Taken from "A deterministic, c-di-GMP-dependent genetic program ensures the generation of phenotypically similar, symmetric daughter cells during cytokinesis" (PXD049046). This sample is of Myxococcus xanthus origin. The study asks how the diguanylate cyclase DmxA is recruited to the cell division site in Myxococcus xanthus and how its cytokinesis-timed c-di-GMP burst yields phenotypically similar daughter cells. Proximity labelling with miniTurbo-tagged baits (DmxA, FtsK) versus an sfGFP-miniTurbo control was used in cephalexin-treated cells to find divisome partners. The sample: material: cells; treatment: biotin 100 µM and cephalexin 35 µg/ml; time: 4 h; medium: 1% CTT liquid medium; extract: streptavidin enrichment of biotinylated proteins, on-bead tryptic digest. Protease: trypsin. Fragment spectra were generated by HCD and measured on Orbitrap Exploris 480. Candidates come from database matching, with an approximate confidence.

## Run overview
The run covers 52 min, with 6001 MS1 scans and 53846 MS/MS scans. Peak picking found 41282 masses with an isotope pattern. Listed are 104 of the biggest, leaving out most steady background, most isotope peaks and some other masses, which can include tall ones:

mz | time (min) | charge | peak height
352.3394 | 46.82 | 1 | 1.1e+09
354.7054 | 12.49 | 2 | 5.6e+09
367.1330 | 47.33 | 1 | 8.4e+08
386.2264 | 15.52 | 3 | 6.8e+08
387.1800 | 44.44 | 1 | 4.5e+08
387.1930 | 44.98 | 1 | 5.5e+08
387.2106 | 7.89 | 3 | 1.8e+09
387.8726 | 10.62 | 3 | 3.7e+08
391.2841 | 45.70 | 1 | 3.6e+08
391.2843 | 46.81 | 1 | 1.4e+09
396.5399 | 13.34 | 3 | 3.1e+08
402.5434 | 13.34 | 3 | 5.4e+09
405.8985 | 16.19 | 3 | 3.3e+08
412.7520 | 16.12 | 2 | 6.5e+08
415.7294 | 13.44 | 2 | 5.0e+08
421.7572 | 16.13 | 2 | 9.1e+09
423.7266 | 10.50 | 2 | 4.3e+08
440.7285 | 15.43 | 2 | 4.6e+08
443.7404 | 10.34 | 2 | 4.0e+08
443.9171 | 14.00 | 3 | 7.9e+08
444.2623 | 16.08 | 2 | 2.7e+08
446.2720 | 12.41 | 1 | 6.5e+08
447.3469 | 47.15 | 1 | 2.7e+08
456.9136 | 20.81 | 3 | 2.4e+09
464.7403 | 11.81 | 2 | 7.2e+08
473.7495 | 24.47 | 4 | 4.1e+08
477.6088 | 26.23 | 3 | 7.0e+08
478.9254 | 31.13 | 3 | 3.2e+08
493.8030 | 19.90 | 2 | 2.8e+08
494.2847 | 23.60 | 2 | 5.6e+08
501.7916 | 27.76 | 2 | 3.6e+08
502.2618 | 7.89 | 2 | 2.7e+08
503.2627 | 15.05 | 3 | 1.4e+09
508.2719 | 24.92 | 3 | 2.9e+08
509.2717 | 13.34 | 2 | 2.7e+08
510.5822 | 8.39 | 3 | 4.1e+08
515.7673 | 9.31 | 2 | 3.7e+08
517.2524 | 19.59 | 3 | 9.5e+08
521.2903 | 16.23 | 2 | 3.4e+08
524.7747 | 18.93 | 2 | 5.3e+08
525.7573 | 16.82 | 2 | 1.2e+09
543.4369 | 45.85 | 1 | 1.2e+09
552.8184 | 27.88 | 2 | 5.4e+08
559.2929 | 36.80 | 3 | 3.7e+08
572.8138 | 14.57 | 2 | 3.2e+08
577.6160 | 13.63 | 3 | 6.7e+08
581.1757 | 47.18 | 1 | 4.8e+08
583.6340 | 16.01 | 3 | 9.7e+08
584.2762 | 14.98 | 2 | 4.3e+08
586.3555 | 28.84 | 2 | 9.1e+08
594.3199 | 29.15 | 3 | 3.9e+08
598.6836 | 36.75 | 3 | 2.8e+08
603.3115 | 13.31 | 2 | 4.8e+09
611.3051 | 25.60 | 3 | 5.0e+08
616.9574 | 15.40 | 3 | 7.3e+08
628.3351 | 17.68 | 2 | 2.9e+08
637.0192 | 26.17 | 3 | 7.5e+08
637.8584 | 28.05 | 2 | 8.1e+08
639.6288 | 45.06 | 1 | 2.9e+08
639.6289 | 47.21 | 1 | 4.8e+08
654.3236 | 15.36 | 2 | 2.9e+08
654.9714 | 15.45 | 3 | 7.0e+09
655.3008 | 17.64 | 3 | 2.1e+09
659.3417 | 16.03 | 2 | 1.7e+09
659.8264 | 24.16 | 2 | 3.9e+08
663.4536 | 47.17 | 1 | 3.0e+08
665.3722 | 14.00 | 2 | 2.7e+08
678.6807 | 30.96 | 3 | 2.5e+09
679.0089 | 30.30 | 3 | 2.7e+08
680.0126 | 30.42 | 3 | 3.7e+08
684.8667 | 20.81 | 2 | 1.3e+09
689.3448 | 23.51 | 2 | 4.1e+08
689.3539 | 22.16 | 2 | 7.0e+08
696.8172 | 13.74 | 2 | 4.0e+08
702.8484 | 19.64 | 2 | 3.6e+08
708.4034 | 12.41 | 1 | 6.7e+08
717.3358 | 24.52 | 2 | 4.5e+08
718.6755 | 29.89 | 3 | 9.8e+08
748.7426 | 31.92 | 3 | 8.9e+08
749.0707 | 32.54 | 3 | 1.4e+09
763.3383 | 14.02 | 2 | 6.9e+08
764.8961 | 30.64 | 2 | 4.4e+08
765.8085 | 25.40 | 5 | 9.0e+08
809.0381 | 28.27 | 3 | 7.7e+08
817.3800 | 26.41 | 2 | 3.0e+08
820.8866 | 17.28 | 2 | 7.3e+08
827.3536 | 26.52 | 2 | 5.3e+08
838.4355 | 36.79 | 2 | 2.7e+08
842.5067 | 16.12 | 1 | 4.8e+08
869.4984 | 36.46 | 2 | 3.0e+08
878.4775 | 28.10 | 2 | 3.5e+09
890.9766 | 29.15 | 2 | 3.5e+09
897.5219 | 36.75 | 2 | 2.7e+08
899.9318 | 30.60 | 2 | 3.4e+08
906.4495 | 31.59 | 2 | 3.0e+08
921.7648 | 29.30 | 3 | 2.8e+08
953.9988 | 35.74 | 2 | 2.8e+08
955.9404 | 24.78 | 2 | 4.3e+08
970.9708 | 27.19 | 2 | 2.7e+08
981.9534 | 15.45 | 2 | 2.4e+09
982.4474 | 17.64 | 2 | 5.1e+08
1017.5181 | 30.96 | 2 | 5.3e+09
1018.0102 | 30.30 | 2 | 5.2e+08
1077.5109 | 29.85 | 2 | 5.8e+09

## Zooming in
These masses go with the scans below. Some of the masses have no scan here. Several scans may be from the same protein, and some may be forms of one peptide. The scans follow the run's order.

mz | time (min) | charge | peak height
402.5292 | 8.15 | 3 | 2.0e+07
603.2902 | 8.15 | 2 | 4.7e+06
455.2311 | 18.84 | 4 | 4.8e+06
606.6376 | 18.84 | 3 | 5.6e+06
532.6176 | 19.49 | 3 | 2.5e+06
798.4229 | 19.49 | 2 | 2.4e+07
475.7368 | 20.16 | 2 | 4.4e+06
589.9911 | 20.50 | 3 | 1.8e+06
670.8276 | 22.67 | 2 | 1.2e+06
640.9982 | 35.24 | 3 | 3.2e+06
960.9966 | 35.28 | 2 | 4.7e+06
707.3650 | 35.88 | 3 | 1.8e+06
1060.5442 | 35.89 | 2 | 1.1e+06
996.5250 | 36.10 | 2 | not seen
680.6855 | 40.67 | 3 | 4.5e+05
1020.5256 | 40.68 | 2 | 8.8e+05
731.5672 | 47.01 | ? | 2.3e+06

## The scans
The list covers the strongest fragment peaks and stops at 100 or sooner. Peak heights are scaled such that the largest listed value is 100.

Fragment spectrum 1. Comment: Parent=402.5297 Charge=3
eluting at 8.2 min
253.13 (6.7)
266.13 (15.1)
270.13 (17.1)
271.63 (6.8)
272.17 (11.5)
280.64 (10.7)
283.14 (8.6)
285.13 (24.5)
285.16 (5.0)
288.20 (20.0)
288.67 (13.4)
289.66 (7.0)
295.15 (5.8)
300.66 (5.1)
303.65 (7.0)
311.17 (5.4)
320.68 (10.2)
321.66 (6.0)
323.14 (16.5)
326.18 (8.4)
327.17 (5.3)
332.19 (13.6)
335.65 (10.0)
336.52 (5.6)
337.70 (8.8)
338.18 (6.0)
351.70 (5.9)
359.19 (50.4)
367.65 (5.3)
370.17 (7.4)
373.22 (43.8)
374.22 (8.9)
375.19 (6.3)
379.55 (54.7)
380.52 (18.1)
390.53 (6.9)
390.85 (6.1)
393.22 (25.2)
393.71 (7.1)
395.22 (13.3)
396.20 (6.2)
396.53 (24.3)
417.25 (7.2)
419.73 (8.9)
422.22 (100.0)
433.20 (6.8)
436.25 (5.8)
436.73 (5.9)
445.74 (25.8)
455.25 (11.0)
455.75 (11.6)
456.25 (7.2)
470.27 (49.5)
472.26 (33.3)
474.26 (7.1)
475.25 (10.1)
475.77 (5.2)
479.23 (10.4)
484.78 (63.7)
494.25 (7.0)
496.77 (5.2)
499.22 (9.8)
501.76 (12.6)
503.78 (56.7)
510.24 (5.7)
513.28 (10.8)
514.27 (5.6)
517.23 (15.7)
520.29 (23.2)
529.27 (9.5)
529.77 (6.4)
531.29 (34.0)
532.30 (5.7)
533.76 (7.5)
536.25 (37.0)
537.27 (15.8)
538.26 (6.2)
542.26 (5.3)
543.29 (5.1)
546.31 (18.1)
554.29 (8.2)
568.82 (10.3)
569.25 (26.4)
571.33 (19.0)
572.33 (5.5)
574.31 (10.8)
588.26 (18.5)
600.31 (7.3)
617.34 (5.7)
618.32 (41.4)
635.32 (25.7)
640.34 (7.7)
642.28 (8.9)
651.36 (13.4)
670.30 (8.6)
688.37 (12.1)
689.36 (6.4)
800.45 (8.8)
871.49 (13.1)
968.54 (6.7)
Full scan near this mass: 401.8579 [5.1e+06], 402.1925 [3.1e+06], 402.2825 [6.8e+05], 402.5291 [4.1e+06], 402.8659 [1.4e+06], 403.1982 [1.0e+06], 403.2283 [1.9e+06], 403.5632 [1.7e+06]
Labelled peaks:
m/z 288.20: y2+
m/z 531.29: y4+
m/z 618.32: y5+
m/z 689.36: y6+
m/z 517.23: b5+
m/z 588.26: b6+
m/z 513.28: y4-H2O+
m/z 300.66: y5-H2O++
m/z 537.27: y10-NH3++
m/z 283.14: b3-H2O+
m/z 370.17: b4-H2O+
m/z 499.22: b5-H2O+
Candidate: DGKSEASENIR
Match confidence: fairly confident
Runners-up: none close
Protein: Carbonic anhydrase (MXAN_0617, Q1DEN8)

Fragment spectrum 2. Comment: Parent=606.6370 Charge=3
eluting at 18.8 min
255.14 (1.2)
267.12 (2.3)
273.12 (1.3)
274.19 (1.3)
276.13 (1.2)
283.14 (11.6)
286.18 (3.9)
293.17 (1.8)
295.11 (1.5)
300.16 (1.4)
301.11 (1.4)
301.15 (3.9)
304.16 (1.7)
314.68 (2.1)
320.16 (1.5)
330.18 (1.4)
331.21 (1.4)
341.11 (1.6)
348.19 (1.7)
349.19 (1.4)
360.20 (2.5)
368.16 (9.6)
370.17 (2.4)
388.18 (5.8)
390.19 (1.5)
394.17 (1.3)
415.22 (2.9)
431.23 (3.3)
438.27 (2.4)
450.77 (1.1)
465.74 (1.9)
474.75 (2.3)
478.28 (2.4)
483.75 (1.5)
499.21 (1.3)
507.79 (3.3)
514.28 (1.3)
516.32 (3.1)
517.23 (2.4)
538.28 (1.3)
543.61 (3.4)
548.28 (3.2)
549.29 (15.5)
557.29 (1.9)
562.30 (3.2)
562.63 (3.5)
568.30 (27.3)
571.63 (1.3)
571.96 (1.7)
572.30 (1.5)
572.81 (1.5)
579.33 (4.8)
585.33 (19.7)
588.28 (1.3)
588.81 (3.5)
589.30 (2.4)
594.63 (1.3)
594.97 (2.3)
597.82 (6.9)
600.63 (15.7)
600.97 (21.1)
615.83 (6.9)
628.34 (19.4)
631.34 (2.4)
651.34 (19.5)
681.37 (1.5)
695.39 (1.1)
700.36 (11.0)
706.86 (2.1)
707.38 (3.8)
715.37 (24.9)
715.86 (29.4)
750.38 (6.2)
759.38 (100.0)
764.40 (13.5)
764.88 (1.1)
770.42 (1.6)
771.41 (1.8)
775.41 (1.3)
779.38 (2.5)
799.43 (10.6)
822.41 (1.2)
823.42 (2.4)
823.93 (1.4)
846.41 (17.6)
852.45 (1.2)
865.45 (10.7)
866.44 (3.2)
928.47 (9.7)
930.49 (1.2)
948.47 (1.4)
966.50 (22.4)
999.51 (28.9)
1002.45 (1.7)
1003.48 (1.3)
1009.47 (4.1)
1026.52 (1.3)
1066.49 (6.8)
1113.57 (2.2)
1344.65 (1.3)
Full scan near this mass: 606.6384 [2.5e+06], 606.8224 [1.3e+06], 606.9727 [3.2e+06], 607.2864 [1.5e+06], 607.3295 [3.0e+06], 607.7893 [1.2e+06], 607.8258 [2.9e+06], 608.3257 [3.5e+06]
Labelled peaks:
m/z 304.16: y2+
m/z 516.32: y4+
m/z 631.34: y5+
m/z 450.77: y7++
m/z 507.79: y8++
m/z 572.30: y9++
m/z 615.83: y10++
m/z 651.34: y11++
m/z 715.86: y12++
m/z 759.38: y13++
m/z 823.42: y14++
m/z 549.29: y14+++
m/z 568.30: y15+++
m/z 301.15: b3+
m/z 388.18: b4+
m/z 517.23: b5+
m/z 822.41: b15++
m/z 770.42: y6-NH3+
m/z 706.86: y12-H2O++
m/z 750.38: y13-H2O++
m/z 283.14: b3-H2O+
m/z 370.17: b4-H2O+
m/z 499.21: b5-H2O+
m/z 394.17: b8-NH3++
m/z 600.63: parent-H2O+++
m/z 600.97: parent-NH3+++
Candidate: DGKSEASENIRDIVER
Match confidence: confident
Runners-up: none close
Protein: Carbonic anhydrase (MXAN_0617, Q1DEN8)
Probable co-eluting peptide: VFTTGQTFVGR, charge 2, m/z 606.82; its peaks: y3+ 331.21, b3+ 348.19, y4+ 478.28, y5+ 579.33, y6+ 707.38, y7+ 764.40, y8+ 865.45, y9+ 966.50, y10+ 1113.57

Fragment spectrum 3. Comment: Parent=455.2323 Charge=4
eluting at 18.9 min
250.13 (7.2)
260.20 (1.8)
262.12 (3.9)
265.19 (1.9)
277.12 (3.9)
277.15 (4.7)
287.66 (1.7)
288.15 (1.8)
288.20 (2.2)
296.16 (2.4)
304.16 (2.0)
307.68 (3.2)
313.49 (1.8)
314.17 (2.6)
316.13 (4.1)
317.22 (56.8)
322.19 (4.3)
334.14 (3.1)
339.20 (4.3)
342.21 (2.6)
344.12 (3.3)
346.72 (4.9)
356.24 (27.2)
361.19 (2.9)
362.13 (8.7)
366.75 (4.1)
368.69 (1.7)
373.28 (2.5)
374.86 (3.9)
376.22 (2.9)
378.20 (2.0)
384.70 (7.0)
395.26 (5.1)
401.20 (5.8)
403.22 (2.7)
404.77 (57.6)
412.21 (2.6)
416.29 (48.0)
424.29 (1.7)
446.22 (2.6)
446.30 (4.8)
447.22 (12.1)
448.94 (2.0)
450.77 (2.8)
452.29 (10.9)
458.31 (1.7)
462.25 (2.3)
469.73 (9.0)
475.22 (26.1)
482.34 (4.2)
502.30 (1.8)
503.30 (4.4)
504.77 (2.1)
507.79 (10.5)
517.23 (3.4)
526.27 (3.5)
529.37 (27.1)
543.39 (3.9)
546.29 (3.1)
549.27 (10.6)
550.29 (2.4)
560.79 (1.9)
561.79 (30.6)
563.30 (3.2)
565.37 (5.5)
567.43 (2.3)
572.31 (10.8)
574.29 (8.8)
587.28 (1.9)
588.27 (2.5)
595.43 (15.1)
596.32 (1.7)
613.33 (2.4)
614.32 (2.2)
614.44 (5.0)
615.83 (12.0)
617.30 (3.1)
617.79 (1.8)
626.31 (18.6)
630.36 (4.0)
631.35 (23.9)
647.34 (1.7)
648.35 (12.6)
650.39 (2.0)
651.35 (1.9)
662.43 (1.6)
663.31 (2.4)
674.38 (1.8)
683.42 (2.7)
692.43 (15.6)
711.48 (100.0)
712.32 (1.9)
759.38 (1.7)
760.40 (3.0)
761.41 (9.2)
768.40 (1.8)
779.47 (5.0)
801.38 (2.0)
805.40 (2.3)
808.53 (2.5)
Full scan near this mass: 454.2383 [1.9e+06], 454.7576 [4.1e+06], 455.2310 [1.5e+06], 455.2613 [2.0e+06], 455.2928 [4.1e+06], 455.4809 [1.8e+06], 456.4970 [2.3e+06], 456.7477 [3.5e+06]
The same neutral mass as scan 2, at another charge and at about the same time. Recurring here: that scan's y2+, y5+, y7++, y8++, y9++, y10++, y11++ and y13++.
Labelled peaks:
m/z 304.16: y2+
m/z 403.22: y3+
m/z 631.35: y5+
m/z 450.77: y7++
m/z 507.79: y8++
m/z 572.31: y9++
m/z 615.83: y10++
m/z 651.35: y11++
m/z 759.38: y13++
m/z 517.23: b5+
m/z 588.27: b6+
m/z 613.33: y5-H2O+
m/z 614.32: y5-NH3+
m/z 563.30: y9-H2O++
Candidate: DGKSEASENIRDIVER
Match confidence: fairly confident
Runners-up: none close
Protein: Carbonic anhydrase (MXAN_0617, Q1DEN8)
Probable co-eluting peptide: TPPAAVLIK, charge 2, m/z 455.29; its peaks: y2+ 260.20, b3+ 296.16, y3+ 373.28, y5+ 543.39, b7+ 650.39, y7+ 711.48, y8+ 808.53

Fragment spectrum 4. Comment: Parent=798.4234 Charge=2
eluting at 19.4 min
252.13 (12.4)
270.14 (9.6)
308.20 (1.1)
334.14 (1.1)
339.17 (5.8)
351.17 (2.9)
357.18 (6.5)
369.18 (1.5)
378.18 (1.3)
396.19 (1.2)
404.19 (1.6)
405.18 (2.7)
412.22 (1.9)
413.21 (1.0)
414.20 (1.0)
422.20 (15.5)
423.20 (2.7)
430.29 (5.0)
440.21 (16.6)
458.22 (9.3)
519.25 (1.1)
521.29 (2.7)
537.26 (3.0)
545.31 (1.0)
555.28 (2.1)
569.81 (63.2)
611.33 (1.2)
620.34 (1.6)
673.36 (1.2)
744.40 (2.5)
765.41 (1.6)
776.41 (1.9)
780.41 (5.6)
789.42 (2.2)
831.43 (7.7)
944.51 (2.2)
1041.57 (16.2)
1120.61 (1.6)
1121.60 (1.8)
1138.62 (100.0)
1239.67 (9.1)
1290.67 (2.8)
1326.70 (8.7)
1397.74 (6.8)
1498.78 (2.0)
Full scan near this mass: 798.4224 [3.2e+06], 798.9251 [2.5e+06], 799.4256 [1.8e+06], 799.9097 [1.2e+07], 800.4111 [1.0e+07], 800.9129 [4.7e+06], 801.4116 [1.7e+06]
Labelled peaks:
m/z 545.31: y5+
m/z 673.36: y6+
m/z 744.40: y7+
m/z 831.43: y8+
m/z 944.51: y9+
m/z 1041.57: y10+
m/z 521.29: y10++
m/z 1138.62: y11+
m/z 569.81: y11++
m/z 1239.67: y12+
m/z 620.34: y12++
m/z 1326.70: y13+
m/z 1397.74: y14+
m/z 1498.78: y15+
m/z 270.14: b3+
m/z 357.18: b4+
m/z 458.22: b5+
m/z 555.28: b6+
m/z 765.41: b8+
m/z 1120.61: y11-H2O+
m/z 1121.60: y11-NH3+
m/z 611.33: y12-H2O++
m/z 252.13: b3-H2O+
m/z 339.17: b4-H2O+
m/z 440.21: b5-H2O+
m/z 537.26: b6-H2O+
m/z 789.42: parent-H2O++
Candidate: PTASTPPISAQDALAR
Match confidence: confident
Runners-up: none close
Protein: Carbonic anhydrase (MXAN_0617, Q1DEN8)

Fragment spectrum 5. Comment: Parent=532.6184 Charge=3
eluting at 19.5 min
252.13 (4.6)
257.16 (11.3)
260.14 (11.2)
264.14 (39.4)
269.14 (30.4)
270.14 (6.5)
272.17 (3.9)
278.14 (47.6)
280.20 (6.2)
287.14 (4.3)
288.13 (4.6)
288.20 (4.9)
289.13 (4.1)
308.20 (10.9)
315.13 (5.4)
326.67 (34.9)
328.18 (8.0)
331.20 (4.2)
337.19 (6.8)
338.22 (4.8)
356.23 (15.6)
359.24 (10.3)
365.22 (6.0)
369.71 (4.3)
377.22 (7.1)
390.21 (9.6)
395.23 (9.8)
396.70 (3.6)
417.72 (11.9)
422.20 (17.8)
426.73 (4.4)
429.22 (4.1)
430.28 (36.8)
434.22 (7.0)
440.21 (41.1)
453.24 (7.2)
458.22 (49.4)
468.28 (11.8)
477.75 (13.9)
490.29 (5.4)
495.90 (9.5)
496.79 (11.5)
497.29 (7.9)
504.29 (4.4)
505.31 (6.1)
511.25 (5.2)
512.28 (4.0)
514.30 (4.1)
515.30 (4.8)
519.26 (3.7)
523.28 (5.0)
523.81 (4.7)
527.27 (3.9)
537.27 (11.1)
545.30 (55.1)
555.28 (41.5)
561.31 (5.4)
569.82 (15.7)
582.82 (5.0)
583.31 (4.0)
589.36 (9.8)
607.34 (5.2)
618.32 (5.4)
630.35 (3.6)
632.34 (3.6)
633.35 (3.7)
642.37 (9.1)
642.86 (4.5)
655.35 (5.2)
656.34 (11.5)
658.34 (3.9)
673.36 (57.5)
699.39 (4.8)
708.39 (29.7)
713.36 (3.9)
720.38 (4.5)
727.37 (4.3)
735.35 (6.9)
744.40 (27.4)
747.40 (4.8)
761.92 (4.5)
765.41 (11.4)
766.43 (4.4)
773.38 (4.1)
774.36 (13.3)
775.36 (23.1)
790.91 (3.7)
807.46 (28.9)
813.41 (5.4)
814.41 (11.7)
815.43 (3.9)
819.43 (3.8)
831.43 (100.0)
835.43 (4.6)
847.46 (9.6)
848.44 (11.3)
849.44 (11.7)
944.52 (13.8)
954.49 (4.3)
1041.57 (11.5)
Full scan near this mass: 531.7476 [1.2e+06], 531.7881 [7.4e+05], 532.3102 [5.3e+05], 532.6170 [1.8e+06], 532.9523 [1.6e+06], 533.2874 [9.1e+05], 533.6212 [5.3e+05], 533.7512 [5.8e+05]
Same neutral mass as scan 4, in a different charge state and at about the same time. The peaks in common include that scan's b8+, y5+, y6+, y7+, y8+, y9+, y10+ and y11++.
Labelled peaks:
m/z 359.24: y3+
m/z 430.28: y4+
m/z 545.30: y5+
m/z 673.36: y6+
m/z 337.19: y6++
m/z 744.40: y7+
m/z 831.43: y8+
m/z 944.52: y9+
m/z 1041.57: y10+
m/z 569.82: y11++
m/z 270.14: b3+
m/z 458.22: b5+
m/z 555.28: b6+
m/z 765.41: b8+
m/z 655.35: y6-H2O+
m/z 656.34: y6-NH3+
m/z 328.18: y6-H2O++
m/z 727.37: y7-NH3+
m/z 814.41: y8-NH3+
m/z 512.28: y10-H2O++
m/z 561.31: y11-NH3++
m/z 252.13: b3-H2O+
m/z 440.21: b5-H2O+
m/z 537.27: b6-H2O+
m/z 747.40: b8-H2O+
m/z 287.14: SAQ internal
m/z 308.20: PPI internal
m/z 315.13: AQD internal
m/z 395.23: PPIS internal
Candidate: PTASTPPISAQDALAR
Match confidence: confident
Runners-up: none close
Protein: Carbonic anhydrase (MXAN_0617, Q1DEN8)
Probable co-eluting peptide: AGKVTELFAK, charge 2, m/z 532.31; its peaks: b3+ 257.16, b4+ 356.23, y3+ 365.22, y6+ 708.39, y7+ 807.46

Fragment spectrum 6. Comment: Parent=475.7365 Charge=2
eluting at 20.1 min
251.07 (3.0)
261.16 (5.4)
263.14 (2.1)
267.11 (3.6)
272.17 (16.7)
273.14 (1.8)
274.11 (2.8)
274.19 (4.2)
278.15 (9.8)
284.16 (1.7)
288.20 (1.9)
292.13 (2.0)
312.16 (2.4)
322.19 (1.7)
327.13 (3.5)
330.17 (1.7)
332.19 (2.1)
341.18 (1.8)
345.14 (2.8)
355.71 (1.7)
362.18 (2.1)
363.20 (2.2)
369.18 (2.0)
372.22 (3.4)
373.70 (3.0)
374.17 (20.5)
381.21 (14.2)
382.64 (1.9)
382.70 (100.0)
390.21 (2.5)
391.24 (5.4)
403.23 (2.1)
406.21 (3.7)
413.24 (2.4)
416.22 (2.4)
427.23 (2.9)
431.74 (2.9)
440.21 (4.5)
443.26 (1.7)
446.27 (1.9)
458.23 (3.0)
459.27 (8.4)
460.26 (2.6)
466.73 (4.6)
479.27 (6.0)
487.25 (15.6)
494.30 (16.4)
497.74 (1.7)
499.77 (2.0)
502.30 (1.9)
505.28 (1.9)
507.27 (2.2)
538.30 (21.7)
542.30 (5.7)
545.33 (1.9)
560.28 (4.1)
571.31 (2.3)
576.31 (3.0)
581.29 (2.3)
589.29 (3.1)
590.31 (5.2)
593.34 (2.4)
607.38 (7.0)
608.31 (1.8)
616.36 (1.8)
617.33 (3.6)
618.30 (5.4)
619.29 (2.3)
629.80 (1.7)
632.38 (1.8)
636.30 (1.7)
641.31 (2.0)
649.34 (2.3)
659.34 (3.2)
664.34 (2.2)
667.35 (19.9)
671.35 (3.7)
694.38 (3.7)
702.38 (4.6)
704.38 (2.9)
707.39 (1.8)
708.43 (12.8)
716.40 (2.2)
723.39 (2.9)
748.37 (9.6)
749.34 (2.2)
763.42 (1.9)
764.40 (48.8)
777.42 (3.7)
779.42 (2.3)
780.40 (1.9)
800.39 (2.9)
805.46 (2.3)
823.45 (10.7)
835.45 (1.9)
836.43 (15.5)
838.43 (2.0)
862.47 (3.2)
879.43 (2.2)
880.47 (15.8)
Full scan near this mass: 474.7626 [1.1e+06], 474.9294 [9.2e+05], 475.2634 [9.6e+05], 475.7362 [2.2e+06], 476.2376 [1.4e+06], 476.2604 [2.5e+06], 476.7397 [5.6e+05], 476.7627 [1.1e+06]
Labelled peaks:
m/z 278.15: y2+
m/z 391.24: y3+
m/z 538.30: y4+
m/z 667.35: y5+
m/z 764.40: y6+
m/z 382.70: y6++
m/z 879.43: y7+
m/z 440.21: y7++
m/z 649.34: y5-H2O+
m/z 373.70: y6-H2O++
m/z 466.73: parent-H2O++
m/z 374.17: PEF internal
m/z 487.25: PEFL internal
m/z 618.30: PEFLM internal
Candidate: ADPEFLMK
Match confidence: confident
Runners-up: none close
Protein: Carbonic anhydrase (MXAN_0617, Q1DEN8)
Probable co-eluting peptide: AGDTILFSK, charge 2, m/z 476.26; its peaks: b4+ 345.14, y3+ 381.21, y4+ 494.30, b6+ 571.31, y5+ 607.38, y6+ 708.43, y8+ 880.47

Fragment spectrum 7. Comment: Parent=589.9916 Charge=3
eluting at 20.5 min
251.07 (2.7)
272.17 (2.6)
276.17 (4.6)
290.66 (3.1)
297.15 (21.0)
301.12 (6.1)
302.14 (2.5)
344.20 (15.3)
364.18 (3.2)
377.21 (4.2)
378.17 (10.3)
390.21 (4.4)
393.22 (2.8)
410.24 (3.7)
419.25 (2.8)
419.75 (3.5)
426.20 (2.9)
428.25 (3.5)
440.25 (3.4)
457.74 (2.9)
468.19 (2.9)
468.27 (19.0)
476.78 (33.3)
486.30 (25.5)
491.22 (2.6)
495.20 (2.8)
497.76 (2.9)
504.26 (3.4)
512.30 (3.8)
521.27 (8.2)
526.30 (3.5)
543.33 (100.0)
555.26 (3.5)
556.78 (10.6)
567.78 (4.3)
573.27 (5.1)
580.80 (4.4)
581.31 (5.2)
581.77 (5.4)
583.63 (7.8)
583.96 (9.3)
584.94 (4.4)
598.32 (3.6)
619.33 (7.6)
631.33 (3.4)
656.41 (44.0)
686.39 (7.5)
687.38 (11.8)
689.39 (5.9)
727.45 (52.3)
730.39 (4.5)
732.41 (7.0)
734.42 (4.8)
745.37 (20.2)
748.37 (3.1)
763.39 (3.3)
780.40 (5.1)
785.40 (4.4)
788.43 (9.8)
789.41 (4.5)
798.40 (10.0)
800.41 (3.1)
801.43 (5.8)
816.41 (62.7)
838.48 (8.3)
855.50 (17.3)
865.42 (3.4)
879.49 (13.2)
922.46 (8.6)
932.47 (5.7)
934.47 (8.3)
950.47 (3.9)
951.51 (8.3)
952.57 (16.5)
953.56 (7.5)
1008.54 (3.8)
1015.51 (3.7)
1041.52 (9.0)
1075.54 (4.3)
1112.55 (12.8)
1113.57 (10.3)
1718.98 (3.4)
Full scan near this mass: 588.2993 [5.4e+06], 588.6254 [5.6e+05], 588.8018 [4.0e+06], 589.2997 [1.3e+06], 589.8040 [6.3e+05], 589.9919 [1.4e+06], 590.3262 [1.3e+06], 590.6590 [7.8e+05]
Labelled peaks:
m/z 276.17: y2+
m/z 486.30: y4+
m/z 543.33: y5+
m/z 272.17: y5++
m/z 656.41: y6+
m/z 727.45: y7+
m/z 855.50: y8+
m/z 952.57: y9+
m/z 476.78: y9++
m/z 512.30: y10++
m/z 428.25: b4+
m/z 745.37: b7+
m/z 816.41: b8+
m/z 1041.52: b10+
m/z 521.27: b10++
m/z 1112.55: b11+
m/z 556.78: b11++
m/z 526.30: y5-NH3+
m/z 838.48: y8-NH3+
m/z 419.25: y8-H2O++
m/z 468.27: y9-NH3++
m/z 410.24: b4-H2O+
m/z 598.32: b6-H2O+
m/z 364.18: b7-H2O++
m/z 798.40: b8-H2O+
m/z 788.43: b16-H2O++
m/z 297.15: APQ internal
m/z 302.14: TEA internal
Candidate: KIDASTEAPQALGPLTR
Match confidence: confident
Runners-up: none close
Protein: WYL domain-containing protein (HNV28_10885, A0A7Y4MQV9)

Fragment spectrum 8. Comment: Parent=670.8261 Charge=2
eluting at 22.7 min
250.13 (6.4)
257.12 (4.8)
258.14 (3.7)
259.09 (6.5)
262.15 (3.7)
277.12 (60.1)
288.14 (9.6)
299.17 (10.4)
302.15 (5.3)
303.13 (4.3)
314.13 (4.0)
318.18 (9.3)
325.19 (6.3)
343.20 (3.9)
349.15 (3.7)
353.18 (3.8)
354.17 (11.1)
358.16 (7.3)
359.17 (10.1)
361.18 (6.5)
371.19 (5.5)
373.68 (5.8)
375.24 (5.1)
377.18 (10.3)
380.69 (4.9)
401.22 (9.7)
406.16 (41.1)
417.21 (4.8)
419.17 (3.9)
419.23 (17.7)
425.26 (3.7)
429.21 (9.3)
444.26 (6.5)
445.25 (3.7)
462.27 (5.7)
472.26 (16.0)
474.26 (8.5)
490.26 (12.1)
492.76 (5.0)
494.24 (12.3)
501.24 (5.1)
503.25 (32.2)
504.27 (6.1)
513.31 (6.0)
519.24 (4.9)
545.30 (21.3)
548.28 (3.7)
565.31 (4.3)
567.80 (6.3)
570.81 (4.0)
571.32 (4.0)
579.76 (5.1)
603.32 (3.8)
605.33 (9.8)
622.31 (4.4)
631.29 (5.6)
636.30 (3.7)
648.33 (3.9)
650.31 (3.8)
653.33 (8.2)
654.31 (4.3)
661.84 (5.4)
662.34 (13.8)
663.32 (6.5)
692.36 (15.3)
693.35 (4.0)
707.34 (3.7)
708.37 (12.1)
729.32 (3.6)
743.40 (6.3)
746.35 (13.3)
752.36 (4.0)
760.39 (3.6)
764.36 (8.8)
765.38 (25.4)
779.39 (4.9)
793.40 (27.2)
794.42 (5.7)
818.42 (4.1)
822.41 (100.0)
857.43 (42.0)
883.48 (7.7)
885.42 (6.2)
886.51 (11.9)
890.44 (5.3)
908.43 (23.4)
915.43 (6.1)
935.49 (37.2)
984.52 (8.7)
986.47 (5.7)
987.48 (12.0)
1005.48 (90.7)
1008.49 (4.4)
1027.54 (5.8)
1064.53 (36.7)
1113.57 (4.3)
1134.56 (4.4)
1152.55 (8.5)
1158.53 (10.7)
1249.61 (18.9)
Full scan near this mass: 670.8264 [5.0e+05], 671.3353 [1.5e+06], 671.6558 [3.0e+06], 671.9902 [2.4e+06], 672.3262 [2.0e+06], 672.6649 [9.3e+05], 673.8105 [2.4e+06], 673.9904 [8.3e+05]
Labelled peaks:
m/z 361.18: y3+
m/z 474.26: y4+
m/z 545.30: y5+
m/z 708.37: y6+
m/z 765.38: y7+
m/z 822.41: y8+
m/z 935.49: y9+
m/z 1064.53: y10+
m/z 277.12: b2+
m/z 406.16: b3+
m/z 519.24: b4+
m/z 371.19: ALEG internal
Candidate: FEELGGYALEGR
Match confidence: confident
Runners-up: none close
Protein: Probable ATP-binding protein YbiT (BHS09_03135, A0AAE6FVE9)
Probable co-eluting peptide: INAYSNTPFPDTSTELSR, charge 3, m/z 671.66; its peaks: y2+ 262.15, b3+ 299.17, y3+ 375.24, y4+ 504.27, y5+ 605.33, b7+ 764.36, y7+ 793.40, y8+ 908.43, y9+ 1005.48, y10+ 1152.55, y11+ 1249.61

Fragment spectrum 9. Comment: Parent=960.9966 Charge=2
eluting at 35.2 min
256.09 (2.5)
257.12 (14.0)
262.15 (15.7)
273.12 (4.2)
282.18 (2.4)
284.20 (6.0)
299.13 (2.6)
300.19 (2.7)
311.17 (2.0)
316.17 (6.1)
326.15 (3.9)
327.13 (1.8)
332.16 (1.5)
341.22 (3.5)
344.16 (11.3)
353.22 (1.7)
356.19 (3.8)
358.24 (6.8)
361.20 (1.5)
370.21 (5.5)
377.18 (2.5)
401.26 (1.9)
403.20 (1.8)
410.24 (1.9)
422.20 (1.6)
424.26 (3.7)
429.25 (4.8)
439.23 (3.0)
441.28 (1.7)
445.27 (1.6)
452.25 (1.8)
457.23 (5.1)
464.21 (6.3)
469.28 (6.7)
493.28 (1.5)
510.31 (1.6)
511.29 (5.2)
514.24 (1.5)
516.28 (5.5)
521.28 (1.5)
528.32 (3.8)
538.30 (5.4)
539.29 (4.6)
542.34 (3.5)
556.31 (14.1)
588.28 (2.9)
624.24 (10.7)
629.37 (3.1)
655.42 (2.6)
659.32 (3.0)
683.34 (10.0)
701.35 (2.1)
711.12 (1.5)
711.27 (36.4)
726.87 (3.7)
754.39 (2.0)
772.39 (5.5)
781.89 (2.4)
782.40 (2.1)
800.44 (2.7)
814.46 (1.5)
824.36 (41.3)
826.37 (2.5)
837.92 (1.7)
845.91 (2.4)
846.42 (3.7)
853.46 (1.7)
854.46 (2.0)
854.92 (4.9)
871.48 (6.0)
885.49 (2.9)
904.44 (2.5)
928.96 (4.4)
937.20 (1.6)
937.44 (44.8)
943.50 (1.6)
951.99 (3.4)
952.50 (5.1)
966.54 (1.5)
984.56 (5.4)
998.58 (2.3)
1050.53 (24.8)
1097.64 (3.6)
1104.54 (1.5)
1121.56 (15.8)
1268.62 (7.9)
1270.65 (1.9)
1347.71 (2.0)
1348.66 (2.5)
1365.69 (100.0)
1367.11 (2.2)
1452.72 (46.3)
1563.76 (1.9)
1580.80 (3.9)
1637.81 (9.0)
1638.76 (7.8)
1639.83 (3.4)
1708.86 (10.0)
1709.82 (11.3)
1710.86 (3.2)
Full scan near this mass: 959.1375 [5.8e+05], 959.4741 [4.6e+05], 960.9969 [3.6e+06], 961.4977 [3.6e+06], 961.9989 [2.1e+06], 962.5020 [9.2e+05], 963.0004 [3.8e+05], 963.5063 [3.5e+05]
Labelled peaks:
m/z 262.15: y2+
m/z 377.18: y3+
m/z 464.21: y4+
m/z 624.24: y5+
m/z 711.27: y6+
m/z 824.36: y7+
m/z 937.44: y8+
m/z 1050.53: y9+
m/z 1121.56: y10+
m/z 1268.62: y11+
m/z 1365.69: y12+
m/z 683.34: y12++
m/z 1452.72: y13+
m/z 726.87: y13++
m/z 1637.81: y15+
m/z 854.92: y16++
m/z 904.44: y17++
m/z 284.20: b3+
m/z 341.22: b4+
m/z 469.28: b5+
m/z 556.31: b6+
m/z 800.44: b8+
m/z 871.48: b9+
m/z 984.56: b10+
m/z 1097.64: b11+
m/z 1104.54: y10-NH3+
m/z 1348.66: y12-NH3+
m/z 1563.76: y14-NH3+
m/z 781.89: y14-H2O++
m/z 845.91: y16-H2O++
m/z 452.25: b5-NH3+
m/z 538.30: b6-H2O+
m/z 539.29: b6-NH3+
m/z 853.46: b9-H2O+
m/z 966.54: b10-H2O+
m/z 441.28: a5+
m/z 528.32: a6+
m/z 951.99: parent-H2O++
m/z 257.12: AGQ internal
m/z 273.12: GQS internal
m/z 316.17: PFA internal
m/z 344.16: AGQS internal
m/z 356.19: VAGQ internal
m/z 403.20: SPFA internal
m/z 429.25: PFAI internal
m/z 542.34: PFAII internal
m/z 655.42: PFAIIL internal
m/z 846.42: y16-H2O++ M+1
m/z 952.50: parent-H2O++ M+1
Candidate: LVAGQSPFAIILSC[+57.0215]SDSR
Match confidence: confident
Runners-up: none close
Protein: Carbonic anhydrase (MXAN_0617, Q1DEN8)

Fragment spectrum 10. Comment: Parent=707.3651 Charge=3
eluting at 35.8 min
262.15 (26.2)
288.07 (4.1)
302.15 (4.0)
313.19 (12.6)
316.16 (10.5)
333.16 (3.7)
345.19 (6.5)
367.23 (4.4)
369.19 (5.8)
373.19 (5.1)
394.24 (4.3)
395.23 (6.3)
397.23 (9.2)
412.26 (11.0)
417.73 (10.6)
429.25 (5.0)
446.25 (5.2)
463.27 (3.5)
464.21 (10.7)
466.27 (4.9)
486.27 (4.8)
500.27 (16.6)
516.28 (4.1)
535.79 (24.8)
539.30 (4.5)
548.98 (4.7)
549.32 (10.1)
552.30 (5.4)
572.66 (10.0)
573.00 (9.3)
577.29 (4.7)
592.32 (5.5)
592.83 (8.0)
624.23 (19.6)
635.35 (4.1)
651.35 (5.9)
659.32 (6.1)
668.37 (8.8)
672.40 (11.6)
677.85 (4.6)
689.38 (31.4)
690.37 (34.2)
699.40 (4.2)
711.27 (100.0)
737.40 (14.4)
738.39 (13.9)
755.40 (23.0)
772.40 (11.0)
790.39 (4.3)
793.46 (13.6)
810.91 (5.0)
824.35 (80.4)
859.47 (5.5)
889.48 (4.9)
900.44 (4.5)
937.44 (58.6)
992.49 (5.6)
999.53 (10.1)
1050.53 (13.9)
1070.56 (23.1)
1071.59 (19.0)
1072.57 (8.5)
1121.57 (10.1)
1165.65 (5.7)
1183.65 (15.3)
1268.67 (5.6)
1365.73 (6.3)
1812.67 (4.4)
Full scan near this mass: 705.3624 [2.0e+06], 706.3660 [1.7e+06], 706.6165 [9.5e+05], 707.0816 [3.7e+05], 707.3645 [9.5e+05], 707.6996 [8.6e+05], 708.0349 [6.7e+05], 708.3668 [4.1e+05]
Relative to scan 9, the neutral mass is about 199.09 Da heavier. The peaks in common include scan 9's y2+, y4+, y5+, y6+, y7+, y8+, y9+ and y10+. Shifted by that mass: that scan's b5+ to 668.37 (b7+ here), b6+ to 755.40 (b8+ here), b8+ to 999.53 (b10+ here), b9+ to 1070.56 (b11+ here), b10+ to 1183.65 (b12+ here).
Labelled peaks:
m/z 262.15: y2+
m/z 464.21: y4+
m/z 624.23: y5+
m/z 711.27: y6+
m/z 824.35: y7+
m/z 937.44: y8+
m/z 1050.53: y9+
m/z 1121.57: y10+
m/z 313.19: b3+
m/z 412.26: b4+
m/z 668.37: b7+
m/z 755.40: b8+
m/z 999.53: b10+
m/z 1070.56: b11+
m/z 1183.65: b12+
m/z 394.24: b4-H2O+
m/z 395.23: b4-NH3+
m/z 466.27: b5-NH3+
m/z 651.35: b7-NH3+
m/z 737.40: b8-H2O+
m/z 738.39: b8-NH3+
m/z 1165.65: b12-H2O+
m/z 316.16: PFA internal
m/z 429.25: PFAI internal
Candidate: QALVAGQSPFAIILSC[+57.0215]SDSR
Match confidence: confident
Runners-up: none close
Protein: Carbonic anhydrase (MXAN_0617, Q1DEN8)

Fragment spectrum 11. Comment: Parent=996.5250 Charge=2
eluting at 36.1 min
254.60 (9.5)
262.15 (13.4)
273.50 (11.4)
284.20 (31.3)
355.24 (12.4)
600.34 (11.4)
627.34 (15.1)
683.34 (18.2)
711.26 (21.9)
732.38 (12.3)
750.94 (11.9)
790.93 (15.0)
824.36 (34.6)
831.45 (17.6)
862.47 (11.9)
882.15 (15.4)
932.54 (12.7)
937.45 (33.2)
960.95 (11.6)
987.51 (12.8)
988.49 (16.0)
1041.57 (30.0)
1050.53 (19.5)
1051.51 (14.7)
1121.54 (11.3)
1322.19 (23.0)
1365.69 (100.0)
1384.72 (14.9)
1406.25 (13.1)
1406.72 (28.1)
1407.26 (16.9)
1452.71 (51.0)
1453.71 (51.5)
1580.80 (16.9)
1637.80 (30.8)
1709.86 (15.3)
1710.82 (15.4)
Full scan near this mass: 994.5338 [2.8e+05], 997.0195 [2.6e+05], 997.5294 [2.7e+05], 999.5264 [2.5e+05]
Against scan 9, this peptide measures about 71.06 Da heavier. Recurring here: scan 9's y7+, y8+, y9+, y10+, y12+, y12++, y13+ and y15+.
Labelled peaks:
m/z 262.15: y2+
m/z 711.26: y6+
m/z 824.36: y7+
m/z 937.45: y8+
m/z 1050.53: y9+
m/z 1121.54: y10+
m/z 1365.69: y12+
m/z 683.34: y12++
m/z 1452.71: y13+
m/z 1580.80: y14+
m/z 1637.80: y15+
m/z 284.20: b3+
m/z 355.24: b4+
m/z 627.34: b7+
m/z 987.51: parent-H2O++
m/z 1453.71: y13+ M+1
Candidate: ALVAGQSPFAIILSC[+57.0215]SDSR
Match confidence: fairly confident
Runners-up: none close
Protein: Carbonic anhydrase (MXAN_0617, Q1DEN8)

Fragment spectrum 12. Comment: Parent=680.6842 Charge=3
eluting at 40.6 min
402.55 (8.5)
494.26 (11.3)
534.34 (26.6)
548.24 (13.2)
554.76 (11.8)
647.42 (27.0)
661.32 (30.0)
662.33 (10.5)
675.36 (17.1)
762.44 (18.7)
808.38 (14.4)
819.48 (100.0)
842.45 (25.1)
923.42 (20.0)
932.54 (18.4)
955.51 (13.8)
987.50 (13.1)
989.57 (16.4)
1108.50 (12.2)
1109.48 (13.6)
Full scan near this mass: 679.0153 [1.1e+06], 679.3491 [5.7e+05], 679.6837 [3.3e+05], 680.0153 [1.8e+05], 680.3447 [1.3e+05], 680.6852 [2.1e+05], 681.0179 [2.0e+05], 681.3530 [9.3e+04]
Labelled peaks:
m/z 534.34: y4+
m/z 647.42: y5+
m/z 762.44: y6+
m/z 819.48: y7+
m/z 932.54: y8+
m/z 989.57: y9+
m/z 548.24: b5+
m/z 661.32: b6+
m/z 808.38: b7+
m/z 923.42: b8+
m/z 1108.50: b10+
Candidate: APSEYIFDQGLGDLFVIR
Match confidence: confident
Runners-up: none close
Protein: Carbonic anhydrase (MXAN_0617, Q1DEN8)

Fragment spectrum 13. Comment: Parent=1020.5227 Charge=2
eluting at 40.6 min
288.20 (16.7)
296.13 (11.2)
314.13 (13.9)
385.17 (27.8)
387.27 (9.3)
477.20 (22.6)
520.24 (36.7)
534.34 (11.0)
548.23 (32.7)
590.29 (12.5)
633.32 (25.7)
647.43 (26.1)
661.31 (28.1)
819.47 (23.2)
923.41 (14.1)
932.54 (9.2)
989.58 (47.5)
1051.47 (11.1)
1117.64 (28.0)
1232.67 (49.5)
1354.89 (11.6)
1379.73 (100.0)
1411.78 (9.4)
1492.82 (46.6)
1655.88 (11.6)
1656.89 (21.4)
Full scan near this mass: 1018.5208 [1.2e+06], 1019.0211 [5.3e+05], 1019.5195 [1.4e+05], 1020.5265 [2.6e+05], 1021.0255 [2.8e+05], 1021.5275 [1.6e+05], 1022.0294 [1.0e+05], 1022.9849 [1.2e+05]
Same neutral mass as scan 12, in a different charge state and at about the same time. Recurring here: scan 12's b5+, b6+, b8+, y4+, y5+, y7+, y8+ and y9+.
Labelled peaks:
m/z 288.20: y2+
m/z 387.27: y3+
m/z 534.34: y4+
m/z 647.43: y5+
m/z 819.47: y7+
m/z 932.54: y8+
m/z 989.58: y9+
m/z 1117.64: y10+
m/z 1232.67: y11+
m/z 1379.73: y12+
m/z 1492.82: y13+
m/z 1655.88: y14+
m/z 385.17: b4+
m/z 548.23: b5+
m/z 661.31: b6+
m/z 923.41: b8+
m/z 1051.47: b9+
m/z 520.24: a5+
m/z 633.32: a6+
m/z 296.13: PSE-H2O internal
m/z 314.13: PSE internal
m/z 477.20: PSEY internal
m/z 1656.89: y14+ M+1
Candidate: APSEYIFDQGLGDLFVIR
Match confidence: confident
Runners-up: none close
Protein: Carbonic anhydrase (MXAN_0617, Q1DEN8)

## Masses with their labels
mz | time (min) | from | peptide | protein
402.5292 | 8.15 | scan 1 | DGKSEASENIR | Carbonic anhydrase (Q1DEN8)
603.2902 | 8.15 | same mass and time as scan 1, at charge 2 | DGKSEASENIR | Carbonic anhydrase (Q1DEN8)
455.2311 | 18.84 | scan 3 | DGKSEASENIRDIVER | Carbonic anhydrase (Q1DEN8)
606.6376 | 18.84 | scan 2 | DGKSEASENIRDIVER | Carbonic anhydrase (Q1DEN8)
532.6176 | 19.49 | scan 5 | PTASTPPISAQDALAR | Carbonic anhydrase (Q1DEN8)
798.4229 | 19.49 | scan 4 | PTASTPPISAQDALAR | Carbonic anhydrase (Q1DEN8)
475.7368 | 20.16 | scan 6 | ADPEFLMK | Carbonic anhydrase (Q1DEN8)
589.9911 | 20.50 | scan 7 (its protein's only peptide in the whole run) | KIDASTEAPQALGPLTR | WYL domain-containing protein (A0A7Y4MQV9) (rests on one peptide)
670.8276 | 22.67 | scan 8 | FEELGGYALEGR | Probable ATP-binding protein YbiT (A0AAE6FVE9)
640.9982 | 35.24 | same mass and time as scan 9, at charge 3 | LVAGQSPFAIILSC[+57.0215]SDSR | Carbonic anhydrase (Q1DEN8)
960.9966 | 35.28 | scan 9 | LVAGQSPFAIILSC[+57.0215]SDSR | Carbonic anhydrase (Q1DEN8)
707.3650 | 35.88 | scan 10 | QALVAGQSPFAIILSC[+57.0215]SDSR | Carbonic anhydrase (Q1DEN8)
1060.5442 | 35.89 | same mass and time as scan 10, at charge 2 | QALVAGQSPFAIILSC[+57.0215]SDSR | Carbonic anhydrase (Q1DEN8)
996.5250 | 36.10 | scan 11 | ALVAGQSPFAIILSC[+57.0215]SDSR | Carbonic anhydrase (Q1DEN8)
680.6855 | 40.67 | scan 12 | APSEYIFDQGLGDLFVIR | Carbonic anhydrase (Q1DEN8)
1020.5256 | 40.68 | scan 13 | APSEYIFDQGLGDLFVIR | Carbonic anhydrase (Q1DEN8)
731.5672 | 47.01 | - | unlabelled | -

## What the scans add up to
- Scans 1, 2, 3, 4, 5, 6, 9, 10, 11, 12 and 13: 8 peptides of Carbonic anhydrase (MXAN_0617, Q1DEN8). These scans cover residues 2-17, 42-79, 125-140 and 156-163 of its 213 residues.